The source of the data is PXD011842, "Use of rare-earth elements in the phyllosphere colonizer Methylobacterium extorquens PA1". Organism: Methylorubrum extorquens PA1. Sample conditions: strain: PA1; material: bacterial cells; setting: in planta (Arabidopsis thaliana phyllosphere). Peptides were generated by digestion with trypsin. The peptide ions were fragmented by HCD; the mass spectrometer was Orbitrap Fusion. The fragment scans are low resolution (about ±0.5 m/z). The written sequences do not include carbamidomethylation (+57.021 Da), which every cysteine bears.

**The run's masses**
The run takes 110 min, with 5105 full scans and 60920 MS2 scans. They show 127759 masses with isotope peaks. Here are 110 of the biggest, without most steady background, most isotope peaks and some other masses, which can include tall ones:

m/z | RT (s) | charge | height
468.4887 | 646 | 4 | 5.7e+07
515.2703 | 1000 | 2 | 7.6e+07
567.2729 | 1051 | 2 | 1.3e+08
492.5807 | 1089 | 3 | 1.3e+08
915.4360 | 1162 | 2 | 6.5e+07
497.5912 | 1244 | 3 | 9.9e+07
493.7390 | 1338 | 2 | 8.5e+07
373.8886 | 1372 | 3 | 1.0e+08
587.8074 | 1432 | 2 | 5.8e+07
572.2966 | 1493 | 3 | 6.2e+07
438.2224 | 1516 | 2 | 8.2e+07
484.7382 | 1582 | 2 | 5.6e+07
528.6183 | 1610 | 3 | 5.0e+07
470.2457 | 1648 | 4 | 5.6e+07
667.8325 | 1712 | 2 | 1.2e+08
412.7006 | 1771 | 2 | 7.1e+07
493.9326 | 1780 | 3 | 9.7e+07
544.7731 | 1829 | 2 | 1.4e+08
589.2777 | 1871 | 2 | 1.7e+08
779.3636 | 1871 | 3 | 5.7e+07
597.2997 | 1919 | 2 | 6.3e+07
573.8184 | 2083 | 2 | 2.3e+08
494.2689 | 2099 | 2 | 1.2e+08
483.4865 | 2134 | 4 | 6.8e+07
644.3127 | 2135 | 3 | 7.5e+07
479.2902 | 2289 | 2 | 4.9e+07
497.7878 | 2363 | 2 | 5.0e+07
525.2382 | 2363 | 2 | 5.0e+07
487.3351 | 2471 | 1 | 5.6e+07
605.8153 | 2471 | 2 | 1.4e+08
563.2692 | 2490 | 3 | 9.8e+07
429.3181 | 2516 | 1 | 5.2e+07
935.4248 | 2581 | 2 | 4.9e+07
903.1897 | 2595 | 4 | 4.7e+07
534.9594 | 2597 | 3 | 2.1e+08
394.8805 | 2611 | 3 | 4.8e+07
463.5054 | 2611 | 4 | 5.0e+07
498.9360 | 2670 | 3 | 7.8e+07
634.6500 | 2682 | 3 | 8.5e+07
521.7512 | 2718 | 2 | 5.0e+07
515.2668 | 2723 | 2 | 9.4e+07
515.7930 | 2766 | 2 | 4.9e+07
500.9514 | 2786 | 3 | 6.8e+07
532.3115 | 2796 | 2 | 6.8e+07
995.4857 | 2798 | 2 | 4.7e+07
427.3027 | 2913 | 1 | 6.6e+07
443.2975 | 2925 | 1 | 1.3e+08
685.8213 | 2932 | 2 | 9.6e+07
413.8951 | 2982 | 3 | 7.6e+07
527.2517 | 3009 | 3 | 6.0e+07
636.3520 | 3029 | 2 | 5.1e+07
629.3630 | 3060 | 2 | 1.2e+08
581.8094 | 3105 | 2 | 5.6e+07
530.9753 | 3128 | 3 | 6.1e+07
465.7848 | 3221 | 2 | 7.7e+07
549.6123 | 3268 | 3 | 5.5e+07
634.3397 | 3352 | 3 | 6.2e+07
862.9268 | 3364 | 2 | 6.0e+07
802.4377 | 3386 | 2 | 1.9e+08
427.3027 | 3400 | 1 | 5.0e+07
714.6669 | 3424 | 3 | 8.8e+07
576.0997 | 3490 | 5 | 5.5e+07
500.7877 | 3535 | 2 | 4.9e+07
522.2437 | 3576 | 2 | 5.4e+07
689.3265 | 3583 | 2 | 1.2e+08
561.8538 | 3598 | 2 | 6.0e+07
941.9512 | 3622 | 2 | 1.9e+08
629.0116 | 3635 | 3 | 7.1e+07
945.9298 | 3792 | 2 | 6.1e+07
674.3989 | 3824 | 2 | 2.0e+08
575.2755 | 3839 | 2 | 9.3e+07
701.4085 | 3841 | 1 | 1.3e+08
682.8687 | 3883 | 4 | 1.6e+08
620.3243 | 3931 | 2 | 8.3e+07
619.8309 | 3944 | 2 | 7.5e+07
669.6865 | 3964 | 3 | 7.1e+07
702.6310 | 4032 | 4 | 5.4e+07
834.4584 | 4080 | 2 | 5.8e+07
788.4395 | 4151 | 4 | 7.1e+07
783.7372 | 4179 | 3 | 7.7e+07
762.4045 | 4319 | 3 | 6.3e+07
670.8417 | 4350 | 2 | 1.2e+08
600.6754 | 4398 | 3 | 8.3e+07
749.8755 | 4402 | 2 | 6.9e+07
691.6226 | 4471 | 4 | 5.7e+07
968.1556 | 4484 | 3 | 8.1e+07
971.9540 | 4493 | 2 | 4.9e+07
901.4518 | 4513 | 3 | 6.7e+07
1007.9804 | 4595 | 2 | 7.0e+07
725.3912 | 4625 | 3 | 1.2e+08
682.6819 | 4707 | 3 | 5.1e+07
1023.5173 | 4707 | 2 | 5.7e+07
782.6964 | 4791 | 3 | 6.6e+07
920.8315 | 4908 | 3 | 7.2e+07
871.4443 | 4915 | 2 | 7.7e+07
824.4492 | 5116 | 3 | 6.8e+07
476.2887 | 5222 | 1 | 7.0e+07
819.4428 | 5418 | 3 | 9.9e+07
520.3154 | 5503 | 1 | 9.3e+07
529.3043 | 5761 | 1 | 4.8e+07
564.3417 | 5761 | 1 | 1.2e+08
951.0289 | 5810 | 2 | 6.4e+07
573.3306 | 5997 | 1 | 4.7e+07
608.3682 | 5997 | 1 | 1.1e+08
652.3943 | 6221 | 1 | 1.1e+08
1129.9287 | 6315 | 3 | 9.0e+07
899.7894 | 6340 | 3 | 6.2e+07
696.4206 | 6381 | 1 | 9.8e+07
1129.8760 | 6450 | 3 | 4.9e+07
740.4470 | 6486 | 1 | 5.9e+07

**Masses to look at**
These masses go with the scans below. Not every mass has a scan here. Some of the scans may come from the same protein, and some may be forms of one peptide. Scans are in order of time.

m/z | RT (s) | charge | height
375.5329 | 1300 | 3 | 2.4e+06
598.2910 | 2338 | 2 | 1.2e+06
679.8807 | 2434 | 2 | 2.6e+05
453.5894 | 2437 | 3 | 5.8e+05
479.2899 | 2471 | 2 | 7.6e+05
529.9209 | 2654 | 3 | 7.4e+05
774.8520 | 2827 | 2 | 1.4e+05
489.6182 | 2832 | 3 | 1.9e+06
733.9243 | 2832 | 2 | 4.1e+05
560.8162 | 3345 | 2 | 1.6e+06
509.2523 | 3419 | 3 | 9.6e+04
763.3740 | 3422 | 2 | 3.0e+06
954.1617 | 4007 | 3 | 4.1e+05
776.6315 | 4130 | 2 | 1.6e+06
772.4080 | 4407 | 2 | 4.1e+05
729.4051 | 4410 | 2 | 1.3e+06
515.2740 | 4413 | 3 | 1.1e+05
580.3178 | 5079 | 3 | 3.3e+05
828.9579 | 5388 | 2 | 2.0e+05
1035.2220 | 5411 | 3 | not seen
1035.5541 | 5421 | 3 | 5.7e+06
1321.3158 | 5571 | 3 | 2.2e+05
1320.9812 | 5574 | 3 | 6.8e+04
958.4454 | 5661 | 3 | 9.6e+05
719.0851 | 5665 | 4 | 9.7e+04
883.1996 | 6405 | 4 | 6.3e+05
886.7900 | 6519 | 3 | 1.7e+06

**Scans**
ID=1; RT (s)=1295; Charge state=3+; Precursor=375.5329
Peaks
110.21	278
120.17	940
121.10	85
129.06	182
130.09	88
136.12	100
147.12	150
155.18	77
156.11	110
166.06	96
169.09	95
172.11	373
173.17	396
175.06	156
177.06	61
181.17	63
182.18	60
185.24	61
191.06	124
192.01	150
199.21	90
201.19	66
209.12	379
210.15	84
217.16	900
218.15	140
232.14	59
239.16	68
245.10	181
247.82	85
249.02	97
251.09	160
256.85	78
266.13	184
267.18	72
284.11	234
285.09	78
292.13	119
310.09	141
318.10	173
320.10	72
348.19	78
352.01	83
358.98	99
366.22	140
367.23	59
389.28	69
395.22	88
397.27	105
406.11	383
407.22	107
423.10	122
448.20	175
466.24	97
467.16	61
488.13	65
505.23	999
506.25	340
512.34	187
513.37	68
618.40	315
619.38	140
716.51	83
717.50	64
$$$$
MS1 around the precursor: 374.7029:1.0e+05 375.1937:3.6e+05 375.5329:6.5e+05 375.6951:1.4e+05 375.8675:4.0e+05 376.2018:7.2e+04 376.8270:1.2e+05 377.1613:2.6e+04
Peptide call: AHTVGFDLHK
ID confidence: 99%
What each peak is:
110.21,Imm-H
120.17,Imm-F
129.06,y1-H2O
147.12,y1
181.17,a2
191.06,b2-H2O
199.21,y3++
209.12,b2
256.85,y4++
266.13,y2-H2O
284.11,y2
292.13,b3-H2O
310.09,b3
358.98,y6++
397.27,y3
448.20,b5-H2O
466.24,b5
512.34,y4
513.37,y4 isotope
716.51,y6

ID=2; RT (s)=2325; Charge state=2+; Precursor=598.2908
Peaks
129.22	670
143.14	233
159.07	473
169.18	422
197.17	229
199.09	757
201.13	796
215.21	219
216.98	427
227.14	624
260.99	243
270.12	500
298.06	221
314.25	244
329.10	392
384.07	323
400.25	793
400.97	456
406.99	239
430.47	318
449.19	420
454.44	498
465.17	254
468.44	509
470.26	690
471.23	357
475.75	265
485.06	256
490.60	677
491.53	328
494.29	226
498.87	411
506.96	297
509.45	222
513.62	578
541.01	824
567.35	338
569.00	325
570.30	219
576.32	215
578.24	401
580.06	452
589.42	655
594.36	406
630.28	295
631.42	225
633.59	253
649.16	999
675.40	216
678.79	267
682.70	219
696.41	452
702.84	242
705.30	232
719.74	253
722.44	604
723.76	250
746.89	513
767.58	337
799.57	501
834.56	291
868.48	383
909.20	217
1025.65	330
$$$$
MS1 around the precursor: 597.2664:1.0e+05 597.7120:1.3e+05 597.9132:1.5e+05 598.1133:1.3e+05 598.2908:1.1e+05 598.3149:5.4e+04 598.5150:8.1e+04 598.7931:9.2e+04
Peptide call: no reliable match

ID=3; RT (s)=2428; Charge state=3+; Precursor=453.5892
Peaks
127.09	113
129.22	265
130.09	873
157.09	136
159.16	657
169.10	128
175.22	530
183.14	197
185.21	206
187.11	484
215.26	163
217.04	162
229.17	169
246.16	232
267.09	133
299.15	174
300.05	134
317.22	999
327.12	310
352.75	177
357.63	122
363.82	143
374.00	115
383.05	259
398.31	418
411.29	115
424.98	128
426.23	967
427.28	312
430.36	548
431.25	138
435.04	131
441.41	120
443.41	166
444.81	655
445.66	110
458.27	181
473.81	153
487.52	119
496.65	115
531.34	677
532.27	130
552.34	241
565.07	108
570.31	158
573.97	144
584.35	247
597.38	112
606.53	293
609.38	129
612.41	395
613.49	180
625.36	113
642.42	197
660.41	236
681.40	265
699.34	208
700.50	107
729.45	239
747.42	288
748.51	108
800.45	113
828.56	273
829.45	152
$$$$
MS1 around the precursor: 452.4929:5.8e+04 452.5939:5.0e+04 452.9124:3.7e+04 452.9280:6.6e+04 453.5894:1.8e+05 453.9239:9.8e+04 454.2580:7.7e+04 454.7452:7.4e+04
Peptide call: RAVVWSETIAAR
ID confidence: 99%
What each peak is:
157.09,y1-H2O
159.16,Imm-W
175.22,y1
229.17,y2-NH3
246.16,y2
299.15,y3-H2O or a3
317.22,y3
327.12,b3
398.31,a4
426.23,b4
427.28,b4 isotope
430.36,y4
431.25,y4 isotope
531.34,y5
532.27,y5 isotope
612.41,b5
613.49,b5 isotope
660.41,y6
681.40,b6-H2O
699.34,b6
700.50,b6 isotope
747.42,y7
748.51,y7 isotope

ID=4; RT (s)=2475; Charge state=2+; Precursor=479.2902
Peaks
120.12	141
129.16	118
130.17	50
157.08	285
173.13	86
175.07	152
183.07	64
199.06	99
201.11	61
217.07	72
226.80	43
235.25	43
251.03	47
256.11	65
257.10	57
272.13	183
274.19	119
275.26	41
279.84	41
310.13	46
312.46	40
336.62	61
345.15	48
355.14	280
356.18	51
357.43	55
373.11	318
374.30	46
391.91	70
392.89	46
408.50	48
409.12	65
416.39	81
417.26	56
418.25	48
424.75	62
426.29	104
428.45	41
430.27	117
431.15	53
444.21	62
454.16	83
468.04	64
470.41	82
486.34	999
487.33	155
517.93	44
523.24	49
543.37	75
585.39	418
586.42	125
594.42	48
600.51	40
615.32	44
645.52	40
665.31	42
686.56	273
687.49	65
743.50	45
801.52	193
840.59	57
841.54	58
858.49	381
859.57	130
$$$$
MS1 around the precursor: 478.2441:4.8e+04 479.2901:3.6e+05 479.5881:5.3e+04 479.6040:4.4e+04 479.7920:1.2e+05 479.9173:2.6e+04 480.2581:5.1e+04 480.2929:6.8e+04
Peptide call: VGDTVIVVR
ID confidence: 99%
What each peak is:
129.16,a2
157.08,b2
175.07,y1
272.13,b3
274.19,y2
345.15,a4
355.14,b4-H2O
373.11,b4 or y3
444.21,a5
454.16,b5-H2O
470.41,parent-H2O++
486.34,y4
487.33,y4 isotope
585.39,y5
586.42,y5 isotope
686.56,y6
687.49,y6 isotope
801.52,y7
841.54,y8-NH3
858.49,y8
859.57,y8 isotope

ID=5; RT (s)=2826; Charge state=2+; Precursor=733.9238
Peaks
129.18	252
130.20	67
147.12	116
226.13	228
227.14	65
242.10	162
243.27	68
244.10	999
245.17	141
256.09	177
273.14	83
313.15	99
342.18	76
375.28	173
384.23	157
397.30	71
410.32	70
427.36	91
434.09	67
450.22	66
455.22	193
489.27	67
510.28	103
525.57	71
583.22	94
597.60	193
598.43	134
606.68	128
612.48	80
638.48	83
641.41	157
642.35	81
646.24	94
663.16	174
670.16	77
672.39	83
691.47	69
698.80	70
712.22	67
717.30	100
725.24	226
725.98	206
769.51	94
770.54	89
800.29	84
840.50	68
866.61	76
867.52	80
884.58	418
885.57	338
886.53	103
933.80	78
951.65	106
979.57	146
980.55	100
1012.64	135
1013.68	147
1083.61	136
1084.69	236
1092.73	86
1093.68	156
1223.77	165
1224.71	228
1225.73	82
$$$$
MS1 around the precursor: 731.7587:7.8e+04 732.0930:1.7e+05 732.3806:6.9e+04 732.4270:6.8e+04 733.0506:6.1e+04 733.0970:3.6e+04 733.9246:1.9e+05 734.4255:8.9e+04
Peptide call: AAIQAKPDAILMPK
ID confidence: 99%
What each peak is:
129.18,y1-H2O
147.12,y1
226.13,y2-H2O
244.10,y2
256.09,b3
375.28,y3
384.23,b4
427.36,a5
455.22,b5
583.22,b6
606.68,y11++
612.48,b12++
672.39,y6
698.80,y13++
725.24,parent-H2O++
769.51,y7-H2O
867.52,y8-NH3
884.58,y8
979.57,b10
980.55,b10 isotope
1012.64,y9
1083.61,y10
1092.73,b11
1223.77,b12

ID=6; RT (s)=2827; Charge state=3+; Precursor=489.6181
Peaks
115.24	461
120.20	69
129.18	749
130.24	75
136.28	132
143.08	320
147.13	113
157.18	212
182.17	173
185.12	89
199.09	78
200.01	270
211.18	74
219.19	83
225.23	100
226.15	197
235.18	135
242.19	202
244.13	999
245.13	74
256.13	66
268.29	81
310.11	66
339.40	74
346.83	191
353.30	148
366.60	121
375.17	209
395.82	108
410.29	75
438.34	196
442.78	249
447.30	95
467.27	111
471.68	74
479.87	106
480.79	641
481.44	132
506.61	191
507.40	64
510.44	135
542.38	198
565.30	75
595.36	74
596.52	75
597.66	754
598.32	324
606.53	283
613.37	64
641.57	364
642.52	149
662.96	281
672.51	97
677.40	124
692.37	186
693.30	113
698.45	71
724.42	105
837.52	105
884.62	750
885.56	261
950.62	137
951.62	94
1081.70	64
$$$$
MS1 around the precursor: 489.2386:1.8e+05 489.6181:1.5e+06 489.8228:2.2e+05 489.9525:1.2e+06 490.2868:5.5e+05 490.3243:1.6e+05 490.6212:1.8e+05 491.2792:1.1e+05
The same neutral mass as scan 5, in a different charge state and at about the same time. Recurring here: that scan's b3, y1, y2, y3, y6, y8, y11++ and y13++.
Peptide call: AAIQAKPDAILMPK
ID confidence: 99%
What each peak is:
115.24,a2
129.18,y1-H2O
143.08,b2
147.13,y1
226.15,y2-H2O
244.13,y2
256.13,b3
375.17,y3
442.78,y8++
481.44,b10-H2O++
506.61,y9++
542.38,y10++
565.30,b6-H2O
606.53,y11++
662.96,y12++
672.51,y6
698.45,y13++
884.62,y8
885.56,y8 isotope

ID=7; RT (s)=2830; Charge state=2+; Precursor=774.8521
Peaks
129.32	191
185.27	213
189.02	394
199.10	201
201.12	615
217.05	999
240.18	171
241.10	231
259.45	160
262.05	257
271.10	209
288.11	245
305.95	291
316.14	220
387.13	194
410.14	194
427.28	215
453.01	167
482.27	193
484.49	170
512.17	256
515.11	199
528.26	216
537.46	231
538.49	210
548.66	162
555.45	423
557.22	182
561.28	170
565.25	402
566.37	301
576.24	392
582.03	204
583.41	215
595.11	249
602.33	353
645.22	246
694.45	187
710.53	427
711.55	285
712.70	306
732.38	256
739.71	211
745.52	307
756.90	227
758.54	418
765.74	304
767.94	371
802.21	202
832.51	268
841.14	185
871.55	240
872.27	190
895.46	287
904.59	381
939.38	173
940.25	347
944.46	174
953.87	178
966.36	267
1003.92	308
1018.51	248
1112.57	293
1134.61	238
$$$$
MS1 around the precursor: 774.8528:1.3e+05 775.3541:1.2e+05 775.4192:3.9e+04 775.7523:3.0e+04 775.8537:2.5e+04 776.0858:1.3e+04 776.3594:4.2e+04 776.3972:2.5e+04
Peptide call: AGIGQGVQETGGGMSEA
ID confidence: 90%
What each peak is:
129.32,b2
271.10,a4
288.11,y3-H2O
305.95,y3
410.14,b5-NH3
427.28,b5
484.49,b6
565.25,b7-H2O
583.41,b7
694.45,b8-NH3
765.74,parent-H2O++
966.36,y10
1112.57,b13

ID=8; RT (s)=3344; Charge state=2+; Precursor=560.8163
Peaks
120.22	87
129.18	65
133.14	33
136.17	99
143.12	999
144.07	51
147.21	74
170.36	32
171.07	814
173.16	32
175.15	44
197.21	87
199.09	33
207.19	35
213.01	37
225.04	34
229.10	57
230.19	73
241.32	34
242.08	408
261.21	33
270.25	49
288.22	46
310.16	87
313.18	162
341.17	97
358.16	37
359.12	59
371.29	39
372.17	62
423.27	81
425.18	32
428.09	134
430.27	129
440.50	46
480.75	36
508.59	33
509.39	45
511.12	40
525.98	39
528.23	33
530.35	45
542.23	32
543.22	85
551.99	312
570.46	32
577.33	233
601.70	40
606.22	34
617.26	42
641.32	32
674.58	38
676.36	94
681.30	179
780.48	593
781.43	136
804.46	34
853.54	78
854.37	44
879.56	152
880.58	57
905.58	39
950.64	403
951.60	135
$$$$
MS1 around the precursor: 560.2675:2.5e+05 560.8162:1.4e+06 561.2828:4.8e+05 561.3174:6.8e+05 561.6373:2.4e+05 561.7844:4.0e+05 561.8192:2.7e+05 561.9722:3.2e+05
Peptide call: AVAVVEELYK
ID confidence: 99%
What each peak is:
129.18,y1-H2O
136.17,Imm-Y
143.12,a2
147.21,y1
171.07,b2
242.08,b3
310.16,y2
313.18,a4
341.17,b4
423.27,y3
551.99,parent-H2O++
681.30,y5
780.48,y6
781.43,y6 isotope
879.56,y7
880.58,y7 isotope
950.64,y8
951.60,y8 isotope

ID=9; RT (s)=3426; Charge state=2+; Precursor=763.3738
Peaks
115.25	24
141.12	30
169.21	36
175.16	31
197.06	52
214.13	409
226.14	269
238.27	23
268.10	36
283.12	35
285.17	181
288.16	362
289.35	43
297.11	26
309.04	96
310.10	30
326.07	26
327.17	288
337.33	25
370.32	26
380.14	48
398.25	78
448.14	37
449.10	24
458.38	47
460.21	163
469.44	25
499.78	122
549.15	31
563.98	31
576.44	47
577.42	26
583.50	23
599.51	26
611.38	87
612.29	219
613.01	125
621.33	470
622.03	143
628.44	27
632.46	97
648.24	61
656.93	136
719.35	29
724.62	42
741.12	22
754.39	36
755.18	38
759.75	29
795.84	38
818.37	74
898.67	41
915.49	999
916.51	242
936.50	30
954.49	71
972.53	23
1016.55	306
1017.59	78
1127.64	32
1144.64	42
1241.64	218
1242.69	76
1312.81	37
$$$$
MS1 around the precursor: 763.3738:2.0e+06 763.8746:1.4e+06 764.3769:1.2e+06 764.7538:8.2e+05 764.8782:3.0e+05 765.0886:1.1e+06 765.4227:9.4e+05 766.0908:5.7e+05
Peptide call: VNAPQTPWGDGDLR
ID confidence: 99%
What each peak is:
175.16,y1
197.06,b2-NH3
214.13,b2
268.10,b3-NH3
285.17,b3
288.16,y2
458.38,y8++
460.21,y4
499.78,y9-H2O++
611.38,b6
612.29,y11-H2O++
621.33,y11++
632.46,y6
656.93,y12++
754.39,parent-H2O++
818.37,y7
915.49,y8
916.51,y8 isotope
1016.55,y9
1017.59,y9 isotope
1127.64,y10-NH3
1144.64,y10
1241.64,y11
1242.69,y11 isotope

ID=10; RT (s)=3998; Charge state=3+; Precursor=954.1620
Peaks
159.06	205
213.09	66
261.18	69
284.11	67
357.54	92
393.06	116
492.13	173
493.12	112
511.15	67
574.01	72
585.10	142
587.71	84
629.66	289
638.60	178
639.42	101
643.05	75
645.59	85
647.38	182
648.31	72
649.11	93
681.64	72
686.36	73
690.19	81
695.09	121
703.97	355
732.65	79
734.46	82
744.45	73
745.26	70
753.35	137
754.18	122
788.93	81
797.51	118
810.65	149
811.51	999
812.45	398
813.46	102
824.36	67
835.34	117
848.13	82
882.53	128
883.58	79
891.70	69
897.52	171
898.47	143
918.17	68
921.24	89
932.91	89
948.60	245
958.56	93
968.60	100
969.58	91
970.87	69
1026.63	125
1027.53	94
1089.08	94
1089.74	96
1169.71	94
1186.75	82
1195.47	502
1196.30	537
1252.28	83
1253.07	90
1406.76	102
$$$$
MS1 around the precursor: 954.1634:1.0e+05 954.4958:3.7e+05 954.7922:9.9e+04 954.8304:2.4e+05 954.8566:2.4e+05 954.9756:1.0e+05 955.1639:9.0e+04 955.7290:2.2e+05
Peptide call: ELGYRDNATTTALVLESGSAPPASVVNK
ID confidence: 90%
What each peak is:
261.18,y2
511.15,b9++
647.38,b12++
703.97,b13++
734.46,b6
744.45,b14-H2O++
753.35,b14++
811.51,y8
812.45,y8 isotope
882.53,y9
883.58,y9 isotope
918.17,b17++
921.24,y19++
1026.63,y11
1027.53,y11 isotope
1406.76,b13

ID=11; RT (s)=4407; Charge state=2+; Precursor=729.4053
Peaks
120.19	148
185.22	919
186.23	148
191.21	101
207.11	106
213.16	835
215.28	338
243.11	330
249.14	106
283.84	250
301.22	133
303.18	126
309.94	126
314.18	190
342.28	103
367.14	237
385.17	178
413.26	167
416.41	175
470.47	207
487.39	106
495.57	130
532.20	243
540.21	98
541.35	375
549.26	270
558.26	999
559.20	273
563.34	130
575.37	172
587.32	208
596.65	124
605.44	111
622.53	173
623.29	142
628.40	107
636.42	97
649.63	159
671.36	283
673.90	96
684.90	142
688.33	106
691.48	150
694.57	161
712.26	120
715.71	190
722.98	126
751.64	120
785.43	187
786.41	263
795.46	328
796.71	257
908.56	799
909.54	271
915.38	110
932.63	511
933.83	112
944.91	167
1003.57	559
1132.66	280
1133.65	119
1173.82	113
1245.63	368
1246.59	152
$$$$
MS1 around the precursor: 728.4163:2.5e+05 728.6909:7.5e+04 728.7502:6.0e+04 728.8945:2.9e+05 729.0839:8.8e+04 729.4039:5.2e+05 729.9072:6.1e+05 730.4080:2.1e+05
Peptide call: LVIEAFNLPENAK
ID confidence: 99%
What each peak is:
120.19,Imm-F
185.22,a2
213.16,b2
314.18,y3-H2O
558.26,y5
559.20,y5 isotope
671.36,y6
785.43,y7
932.63,y8
933.83,y8 isotope
1003.57,y9
1132.66,y10
1133.65,y10 isotope
1245.63,y11
1246.59,y11 isotope

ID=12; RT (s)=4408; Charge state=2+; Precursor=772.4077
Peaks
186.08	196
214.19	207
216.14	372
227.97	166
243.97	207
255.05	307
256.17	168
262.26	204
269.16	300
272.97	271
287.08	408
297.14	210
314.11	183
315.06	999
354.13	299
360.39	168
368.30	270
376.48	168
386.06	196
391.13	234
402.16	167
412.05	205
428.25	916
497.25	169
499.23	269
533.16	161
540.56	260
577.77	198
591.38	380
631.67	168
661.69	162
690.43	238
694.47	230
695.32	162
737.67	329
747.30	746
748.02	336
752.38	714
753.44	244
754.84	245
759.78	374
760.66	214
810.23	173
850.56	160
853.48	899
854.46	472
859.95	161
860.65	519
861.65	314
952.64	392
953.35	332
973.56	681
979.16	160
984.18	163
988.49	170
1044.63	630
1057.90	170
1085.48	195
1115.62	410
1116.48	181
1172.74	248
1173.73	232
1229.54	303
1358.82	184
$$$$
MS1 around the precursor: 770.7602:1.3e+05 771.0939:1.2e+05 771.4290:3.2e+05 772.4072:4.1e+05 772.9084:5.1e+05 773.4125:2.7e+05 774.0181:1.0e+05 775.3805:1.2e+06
Peptide call: GQSVQALIGAIDSER
ID confidence: 99%
What each peak is:
186.08,b2
255.05,b3-H2O
272.97,b3
354.13,b4-H2O
391.13,y3
690.43,y6
747.30,y7
860.65,y8
861.65,y8 isotope
973.56,y9
1044.63,y10
1172.74,y11
1173.73,y11 isotope
1358.82,y13

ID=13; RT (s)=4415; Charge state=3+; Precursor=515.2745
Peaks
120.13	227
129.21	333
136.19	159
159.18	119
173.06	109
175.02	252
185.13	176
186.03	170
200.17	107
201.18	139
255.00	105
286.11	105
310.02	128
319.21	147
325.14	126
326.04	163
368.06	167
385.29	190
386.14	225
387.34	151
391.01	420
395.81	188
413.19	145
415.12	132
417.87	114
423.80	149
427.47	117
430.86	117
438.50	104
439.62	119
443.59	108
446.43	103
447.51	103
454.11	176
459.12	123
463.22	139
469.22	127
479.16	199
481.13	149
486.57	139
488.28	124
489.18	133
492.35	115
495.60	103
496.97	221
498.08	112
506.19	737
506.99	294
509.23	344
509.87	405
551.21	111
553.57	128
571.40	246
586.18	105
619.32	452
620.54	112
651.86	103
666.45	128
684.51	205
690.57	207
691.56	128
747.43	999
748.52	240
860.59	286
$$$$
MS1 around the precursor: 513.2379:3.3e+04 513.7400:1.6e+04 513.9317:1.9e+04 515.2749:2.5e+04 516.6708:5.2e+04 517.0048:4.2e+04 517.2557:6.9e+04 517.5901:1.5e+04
The same neutral mass as scan 12, in a different charge state and at about the same time. The peaks in common include that scan's y3, y6, y7 and y8.
Peptide call: GQSVQALIGAIDSER
ID confidence: 99%
What each peak is:
175.02,y1
391.01,y3
430.86,y8++
463.22,b10++
488.28,y4-H2O
506.19,y4
509.23,parent-H2O+++
571.40,b6
619.32,y5
684.51,b7
690.57,y6
747.43,y7
748.52,y7 isotope
860.59,y8

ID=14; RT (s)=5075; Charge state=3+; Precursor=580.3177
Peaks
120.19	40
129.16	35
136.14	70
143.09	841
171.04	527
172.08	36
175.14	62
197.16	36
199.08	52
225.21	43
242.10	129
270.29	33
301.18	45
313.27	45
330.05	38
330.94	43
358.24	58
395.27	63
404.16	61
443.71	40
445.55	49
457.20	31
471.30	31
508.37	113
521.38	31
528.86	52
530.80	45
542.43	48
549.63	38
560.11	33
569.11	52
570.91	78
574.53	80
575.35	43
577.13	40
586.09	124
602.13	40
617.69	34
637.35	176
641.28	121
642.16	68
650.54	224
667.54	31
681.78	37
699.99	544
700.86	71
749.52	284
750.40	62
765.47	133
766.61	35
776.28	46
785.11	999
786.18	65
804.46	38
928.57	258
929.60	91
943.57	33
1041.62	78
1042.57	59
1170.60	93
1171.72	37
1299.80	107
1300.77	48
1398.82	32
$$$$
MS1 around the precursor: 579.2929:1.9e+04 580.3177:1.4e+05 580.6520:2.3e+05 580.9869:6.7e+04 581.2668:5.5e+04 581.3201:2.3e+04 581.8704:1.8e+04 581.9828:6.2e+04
Against scan 8, the neutral mass is about 618.31 Da heavier. The peaks in common include that scan's b2 and b3. Moved by the same mass: scan 8's y1 to 765.47 (y6 here), y2 to 928.57 (y7 here), y3 to 1041.62 (y8 here), y5 to 1299.80 (y10 here), y6 to 1398.82 (y11 here).
Peptide call: AVAVVEELYKELGYR
ID confidence: 99%
What each peak is:
136.14,Imm-Y
143.09,a2
171.04,b2
175.14,y1
242.10,b3
313.27,a4
395.27,y3
508.37,y4
521.38,y8++
586.09,y9++
637.35,y5
641.28,y10-H2O++
650.54,y10++
699.99,y11++
749.52,y12++
765.47,y6
766.61,y6 isotope
785.11,y13++
928.57,y7
929.60,y7 isotope
1041.62,y8
1042.57,y8 isotope
1170.60,y9
1171.72,y9 isotope
1299.80,y10
1300.77,y10 isotope
1398.82,y11

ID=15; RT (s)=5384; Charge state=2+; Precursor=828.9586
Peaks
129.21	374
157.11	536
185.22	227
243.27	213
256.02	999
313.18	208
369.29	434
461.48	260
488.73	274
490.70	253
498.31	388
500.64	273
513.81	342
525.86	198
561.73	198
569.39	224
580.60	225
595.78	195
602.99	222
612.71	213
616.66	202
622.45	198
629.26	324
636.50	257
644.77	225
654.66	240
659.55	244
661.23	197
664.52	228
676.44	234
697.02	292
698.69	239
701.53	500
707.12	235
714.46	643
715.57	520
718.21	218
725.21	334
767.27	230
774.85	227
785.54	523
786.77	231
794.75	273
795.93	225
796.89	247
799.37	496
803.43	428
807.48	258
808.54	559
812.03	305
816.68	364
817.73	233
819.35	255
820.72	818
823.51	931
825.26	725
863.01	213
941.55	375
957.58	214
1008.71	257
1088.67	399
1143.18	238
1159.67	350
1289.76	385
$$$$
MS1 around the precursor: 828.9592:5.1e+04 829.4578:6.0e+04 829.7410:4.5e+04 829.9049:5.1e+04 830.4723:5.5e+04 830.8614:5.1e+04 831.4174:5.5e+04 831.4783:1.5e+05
Peptide call: [Carbamyl]-LVIEAFNLPENAKR
ID confidence: 85%
What each peak is:
129.21,a1
157.11,b1
369.29,b3
498.31,b4
569.39,b5
580.60,y10++
644.77,y11++
701.53,y12++
714.46,y6
941.55,y8
1088.67,y9
1159.67,y10

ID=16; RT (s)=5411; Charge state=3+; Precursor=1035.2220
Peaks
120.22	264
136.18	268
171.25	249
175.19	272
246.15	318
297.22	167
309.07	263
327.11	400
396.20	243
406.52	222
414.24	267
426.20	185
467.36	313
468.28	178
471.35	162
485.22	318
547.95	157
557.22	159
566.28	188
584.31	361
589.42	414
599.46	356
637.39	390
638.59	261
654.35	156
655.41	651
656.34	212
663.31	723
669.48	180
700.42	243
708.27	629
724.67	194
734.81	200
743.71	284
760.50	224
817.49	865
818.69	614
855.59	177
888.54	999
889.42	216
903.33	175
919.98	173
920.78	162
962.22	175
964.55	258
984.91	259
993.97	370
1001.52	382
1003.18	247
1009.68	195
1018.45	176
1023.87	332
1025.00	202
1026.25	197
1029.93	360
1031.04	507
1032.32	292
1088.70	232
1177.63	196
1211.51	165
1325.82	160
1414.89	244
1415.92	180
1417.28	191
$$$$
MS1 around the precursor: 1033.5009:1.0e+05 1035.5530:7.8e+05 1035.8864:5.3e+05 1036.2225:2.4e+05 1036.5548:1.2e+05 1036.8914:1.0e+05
Peptide call: VAAATGLAPENVTFIYAPTQSLAGSTQVVAR
ID confidence: 90%
What each peak is:
120.22,Imm-F
136.18,Imm-Y
171.25,b2
175.19,y1
246.15,y2
396.20,b5-H2O
414.24,b5
471.35,b6
547.95,b12++
566.28,b7-H2O
584.31,b7
637.39,b8-H2O
655.41,b8
743.71,y15++
760.50,y7
817.49,y8
888.54,y9
889.42,y9 isotope
1001.52,y10
1088.70,y11
1177.63,b13-H2O
1414.89,y14
1415.92,y14 isotope

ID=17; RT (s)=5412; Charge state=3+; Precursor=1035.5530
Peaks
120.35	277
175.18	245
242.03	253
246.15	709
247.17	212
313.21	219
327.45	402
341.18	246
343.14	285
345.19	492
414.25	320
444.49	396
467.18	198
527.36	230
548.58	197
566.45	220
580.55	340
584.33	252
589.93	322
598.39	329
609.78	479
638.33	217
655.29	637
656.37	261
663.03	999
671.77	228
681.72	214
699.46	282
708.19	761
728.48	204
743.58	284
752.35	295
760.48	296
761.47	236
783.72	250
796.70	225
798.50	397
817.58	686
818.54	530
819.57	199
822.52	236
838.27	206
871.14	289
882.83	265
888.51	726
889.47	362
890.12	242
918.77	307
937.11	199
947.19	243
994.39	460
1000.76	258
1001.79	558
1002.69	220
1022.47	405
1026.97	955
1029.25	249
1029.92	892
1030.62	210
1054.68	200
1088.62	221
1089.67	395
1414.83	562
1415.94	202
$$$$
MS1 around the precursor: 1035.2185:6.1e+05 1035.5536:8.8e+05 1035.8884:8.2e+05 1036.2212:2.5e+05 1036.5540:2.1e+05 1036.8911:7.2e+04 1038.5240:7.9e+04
Peptide call: VAAATGLAPENVTFIYAPTQSLAGSTQVVAR at M+1
ID confidence: 90%
What each peak is:
175.18,y1
242.03,b3
246.15,y2
313.21,b4
345.19,y3
414.25,b5
444.49,y4
566.45,b7-H2O
584.33,b7
655.29,b8
656.37,b8 isotope
708.19,y14++
728.48,b15++
743.58,y15++
752.35,b9
760.48,y7
817.58,y8
888.51,y9
889.47,y9 isotope
1001.79,y10
1002.69,y10 isotope
1029.25,parent-H2O+++
1088.62,y11
1414.83,y14
1415.94,y14 isotope

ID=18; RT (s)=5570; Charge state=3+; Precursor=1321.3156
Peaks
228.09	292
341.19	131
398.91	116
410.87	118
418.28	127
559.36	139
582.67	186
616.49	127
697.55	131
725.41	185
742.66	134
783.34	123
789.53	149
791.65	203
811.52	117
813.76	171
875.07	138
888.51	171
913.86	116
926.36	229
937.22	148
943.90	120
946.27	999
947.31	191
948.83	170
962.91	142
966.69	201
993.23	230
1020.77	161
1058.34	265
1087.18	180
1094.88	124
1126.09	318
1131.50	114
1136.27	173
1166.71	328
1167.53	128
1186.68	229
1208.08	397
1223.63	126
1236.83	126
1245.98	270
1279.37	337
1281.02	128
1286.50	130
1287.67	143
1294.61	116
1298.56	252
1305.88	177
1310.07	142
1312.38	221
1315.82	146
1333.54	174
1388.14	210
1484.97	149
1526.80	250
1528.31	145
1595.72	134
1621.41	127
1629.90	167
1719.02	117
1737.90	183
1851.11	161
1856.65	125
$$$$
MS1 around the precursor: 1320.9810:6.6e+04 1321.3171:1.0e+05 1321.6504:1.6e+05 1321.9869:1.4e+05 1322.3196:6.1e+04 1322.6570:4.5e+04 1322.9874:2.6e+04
Peptide call: VQLFVDADDADAKQLAEQIPSTTSADHGAPFAEIFSR at M+1
ID confidence: 80%
What each peak is:
228.09,b2
341.19,b3
559.36,a5
616.49,y11++
888.51,b8
946.27,y18++
966.69,y8
1131.50,y21++
1166.71,y22++
1528.31,y29-H2O++
1621.41,y31-H2O++
1629.90,b15

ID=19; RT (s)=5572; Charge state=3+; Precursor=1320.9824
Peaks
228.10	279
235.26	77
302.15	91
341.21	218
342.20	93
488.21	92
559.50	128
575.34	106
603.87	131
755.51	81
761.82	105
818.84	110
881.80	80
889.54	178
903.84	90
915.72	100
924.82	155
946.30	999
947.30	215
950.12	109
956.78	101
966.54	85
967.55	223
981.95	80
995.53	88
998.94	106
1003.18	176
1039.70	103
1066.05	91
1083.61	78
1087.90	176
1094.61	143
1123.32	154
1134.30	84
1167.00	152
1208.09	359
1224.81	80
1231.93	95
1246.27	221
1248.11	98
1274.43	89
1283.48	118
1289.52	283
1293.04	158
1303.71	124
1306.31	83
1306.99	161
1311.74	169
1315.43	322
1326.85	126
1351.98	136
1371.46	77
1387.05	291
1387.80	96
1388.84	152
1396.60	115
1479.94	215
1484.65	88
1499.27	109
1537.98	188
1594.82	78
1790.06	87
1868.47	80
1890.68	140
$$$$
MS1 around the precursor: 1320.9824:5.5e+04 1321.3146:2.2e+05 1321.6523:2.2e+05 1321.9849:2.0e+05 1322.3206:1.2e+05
Peptide call: VQLFVDADDADAKQLAEQIPSTTSADHGAPFAEIFSR
ID confidence: 90%
What each peak is:
228.10,b2
341.21,b3
488.21,b4
755.51,b7-H2O
915.72,b17++
924.82,y26+++
946.30,y18++
956.78,b27+++
966.54,y8
1094.61,y10
1167.00,y22++
1371.46,b13-NH3
1387.05,y26++
1388.84,b13
1479.94,y28++
1594.82,y30++
1890.68,y18

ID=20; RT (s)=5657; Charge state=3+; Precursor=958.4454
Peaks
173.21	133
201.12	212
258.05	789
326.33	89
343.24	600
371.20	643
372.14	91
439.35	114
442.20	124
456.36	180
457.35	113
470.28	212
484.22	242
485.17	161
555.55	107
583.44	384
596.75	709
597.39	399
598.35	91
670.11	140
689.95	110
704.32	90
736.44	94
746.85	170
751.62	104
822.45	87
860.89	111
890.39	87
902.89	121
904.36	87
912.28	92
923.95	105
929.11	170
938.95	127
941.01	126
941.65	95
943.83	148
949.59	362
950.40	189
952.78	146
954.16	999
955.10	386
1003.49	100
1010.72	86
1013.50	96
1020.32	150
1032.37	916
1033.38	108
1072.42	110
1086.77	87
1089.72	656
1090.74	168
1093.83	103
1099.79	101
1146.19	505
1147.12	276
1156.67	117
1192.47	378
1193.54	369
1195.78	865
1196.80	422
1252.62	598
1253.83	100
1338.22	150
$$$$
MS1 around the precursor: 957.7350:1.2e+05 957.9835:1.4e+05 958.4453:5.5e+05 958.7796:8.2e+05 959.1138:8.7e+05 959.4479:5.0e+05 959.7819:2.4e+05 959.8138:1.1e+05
Peptide call: AEGLIVLDGVWNDIADPEGCREECR
ID confidence: 99%
What each peak is:
201.12,b2
258.05,b3
343.24,a4
371.20,b4
372.14,b4 isotope
583.44,b6
596.75,y9++
689.95,y11++
860.89,y14++
949.59,b10-H2O
950.40,b10-H2O isotope
952.78,parent-H2O+++
954.16,y15++
1003.49,y16++
1032.37,y17++
1089.72,y18++
1146.19,y19++
1192.47,y9
1195.78,y20++

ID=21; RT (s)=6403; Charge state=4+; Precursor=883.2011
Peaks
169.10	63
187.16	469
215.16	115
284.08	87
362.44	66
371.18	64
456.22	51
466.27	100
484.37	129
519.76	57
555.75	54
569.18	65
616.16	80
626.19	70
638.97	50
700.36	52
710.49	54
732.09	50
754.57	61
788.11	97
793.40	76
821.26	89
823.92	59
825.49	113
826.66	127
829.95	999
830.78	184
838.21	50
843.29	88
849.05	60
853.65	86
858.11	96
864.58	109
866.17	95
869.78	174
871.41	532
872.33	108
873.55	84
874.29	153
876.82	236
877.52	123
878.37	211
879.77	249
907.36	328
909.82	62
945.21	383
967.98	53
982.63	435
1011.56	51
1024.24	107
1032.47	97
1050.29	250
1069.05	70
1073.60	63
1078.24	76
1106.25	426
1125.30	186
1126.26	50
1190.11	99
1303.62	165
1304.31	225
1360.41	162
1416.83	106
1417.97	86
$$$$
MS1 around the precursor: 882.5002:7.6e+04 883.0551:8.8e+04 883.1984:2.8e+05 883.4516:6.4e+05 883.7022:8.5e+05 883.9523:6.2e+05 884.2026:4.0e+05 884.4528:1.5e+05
Peptide call: TLPADSLILDLEDAVSMEEKELARDQVCAAVK
ID confidence: 90%
What each peak is:
187.16,a2
215.16,b2
284.08,a3
371.18,y4-NH3
616.16,y11++
869.78,y23+++
907.36,y24+++
945.21,y25+++
982.63,y17++
1032.47,y18++
1050.29,y28+++
1073.60,y29+++
1106.25,y30+++
1125.30,y20++
1303.62,y23++
1360.41,y24++
1416.83,y25++

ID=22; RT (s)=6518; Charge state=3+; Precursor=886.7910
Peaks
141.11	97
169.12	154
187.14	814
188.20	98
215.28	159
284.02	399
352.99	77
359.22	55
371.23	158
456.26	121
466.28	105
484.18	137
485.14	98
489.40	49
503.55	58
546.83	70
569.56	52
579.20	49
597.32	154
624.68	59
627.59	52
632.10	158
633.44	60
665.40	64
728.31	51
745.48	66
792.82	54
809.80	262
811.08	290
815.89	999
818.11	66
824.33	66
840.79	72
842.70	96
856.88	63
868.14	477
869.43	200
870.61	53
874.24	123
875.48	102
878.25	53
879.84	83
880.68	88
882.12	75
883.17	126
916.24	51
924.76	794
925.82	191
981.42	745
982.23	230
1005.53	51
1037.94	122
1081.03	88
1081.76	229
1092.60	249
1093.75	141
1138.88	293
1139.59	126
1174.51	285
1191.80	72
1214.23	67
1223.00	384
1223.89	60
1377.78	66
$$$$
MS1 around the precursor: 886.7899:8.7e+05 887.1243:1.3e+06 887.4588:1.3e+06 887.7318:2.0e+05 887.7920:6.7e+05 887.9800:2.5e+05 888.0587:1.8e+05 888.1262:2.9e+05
Relative to scan 21, this peptide measures about 871.42 Da lighter. The peaks in common include scan 21's b2. Shifted by that mass, divided by the ion's charge: that scan's y17++ to 546.83 (y9++ here), y23++ to 868.14 (y15++ here), y23+++ to 579.20 (y15+++ here), y25++ to 981.42 (y17++ here), y30+++ to 815.89 (y22+++ here).
Peptide call: TLPADSLILDLEDAVSMEEKELAR
ID confidence: 99%
What each peak is:
187.14,a2
215.28,b2
359.22,y3
503.55,y8++
546.83,y9++
579.20,y15+++
632.10,y11++
745.48,y6
815.89,y22+++
868.14,y15++
924.76,y16++ or b9
981.42,y17++
1005.53,y8
1037.94,y18++
1081.03,y19++
1092.60,y9
1093.75,y9 isotope
1138.88,y20++
1174.51,y21++ or y10-NH3
1191.80,y10
1223.00,y22++
1377.78,y12

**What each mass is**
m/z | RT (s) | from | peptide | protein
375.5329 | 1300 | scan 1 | AHTVGFDLHK | mch
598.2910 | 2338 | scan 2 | no label | -
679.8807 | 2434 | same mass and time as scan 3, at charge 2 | RAVVWSETIAAR | CoA ester lyase (A0A1S1P2F1)
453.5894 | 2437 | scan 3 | RAVVWSETIAAR | CoA ester lyase (A0A1S1P2F1)
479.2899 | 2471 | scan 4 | VGDTVIVVR | ligA
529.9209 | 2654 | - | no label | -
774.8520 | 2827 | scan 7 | AGIGQGVQETGGGMSEA | Ribbon-helix-helix domain-containing protein (A0A1S1PAV5)
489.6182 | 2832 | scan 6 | AAIQAKPDAILMPK | CoA ester lyase (A0A1S1P2F1)
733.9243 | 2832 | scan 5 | AAIQAKPDAILMPK | CoA ester lyase (A0A1S1P2F1)
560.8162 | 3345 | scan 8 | AVAVVEELYK | mch
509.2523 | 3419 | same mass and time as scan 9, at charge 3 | VNAPQTPWGDGDLR | CoA ester lyase (A0A1S1P2F1)
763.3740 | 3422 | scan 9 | VNAPQTPWGDGDLR | CoA ester lyase (A0A1S1P2F1)
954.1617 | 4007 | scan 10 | ELGYRDNATTTALVLESGSAPPASVVNK | mch
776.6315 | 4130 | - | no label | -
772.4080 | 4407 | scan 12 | GQSVQALIGAIDSER | Ribbon-helix-helix domain-containing protein (A0A1S1PAV5)
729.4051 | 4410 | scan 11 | LVIEAFNLPENAK | CoA ester lyase (A0A1S1P2F1)
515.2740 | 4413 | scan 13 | GQSVQALIGAIDSER | Ribbon-helix-helix domain-containing protein (A0A1S1PAV5)
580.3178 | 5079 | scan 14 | AVAVVEELYKELGYR | mch
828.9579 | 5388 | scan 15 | [Carbamyl]-LVIEAFNLPENAKR | CoA ester lyase (A0A1S1P2F1)
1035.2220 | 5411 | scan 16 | VAAATGLAPENVTFIYAPTQSLAGSTQVVAR | mch
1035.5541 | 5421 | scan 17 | VAAATGLAPENVTFIYAPTQSLAGSTQVVAR at M+1 | mch
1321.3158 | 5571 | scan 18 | VQLFVDADDADAKQLAEQIPSTTSADHGAPFAEIFSR at M+1 (uncertain) | mch, if the peptide is right
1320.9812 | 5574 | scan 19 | VQLFVDADDADAKQLAEQIPSTTSADHGAPFAEIFSR | mch
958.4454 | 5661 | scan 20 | AEGLIVLDGVWNDIADPEGCREECR | CoA ester lyase (A0A1S1P2F1)
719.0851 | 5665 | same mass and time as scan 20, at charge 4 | AEGLIVLDGVWNDIADPEGCREECR | CoA ester lyase (A0A1S1P2F1)
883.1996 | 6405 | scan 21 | TLPADSLILDLEDAVSMEEKELARDQVCAAVK | CoA ester lyase (A0A1S1P2F1)
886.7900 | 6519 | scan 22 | TLPADSLILDLEDAVSMEEKELAR | CoA ester lyase (A0A1S1P2F1)

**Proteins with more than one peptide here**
- Scans 1, 8, 10, 14, 16, 17 and 19: 6 peptides of Methenyltetrahydromethanopterin cyclohydrolase (mch, A0A1P8QVI0, Methylorubrum extorquens). These scans cover residues 123-191, 200-209 and 243-279 of its 323 residues. Scan 18 may belong here too.
- Scans 3, 5, 6, 9, 11, 15, 20, 21 and 22: 8 peptides of CoA ester lyase (BK022_19255, A0A1S1P2F1, Methylorubrum extorquens). These scans cover residues 26-57, 70-97, 187-211, 248-261 and 281-292 of its 296 residues.
- Scans 7, 12 and 13: 2 peptides of Ribbon-helix-helix domain-containing protein (BK022_00575, A0A1S1PAV5, Methylorubrum extorquens). These scans cover residues 41-55 and 87-103 of its 103 residues.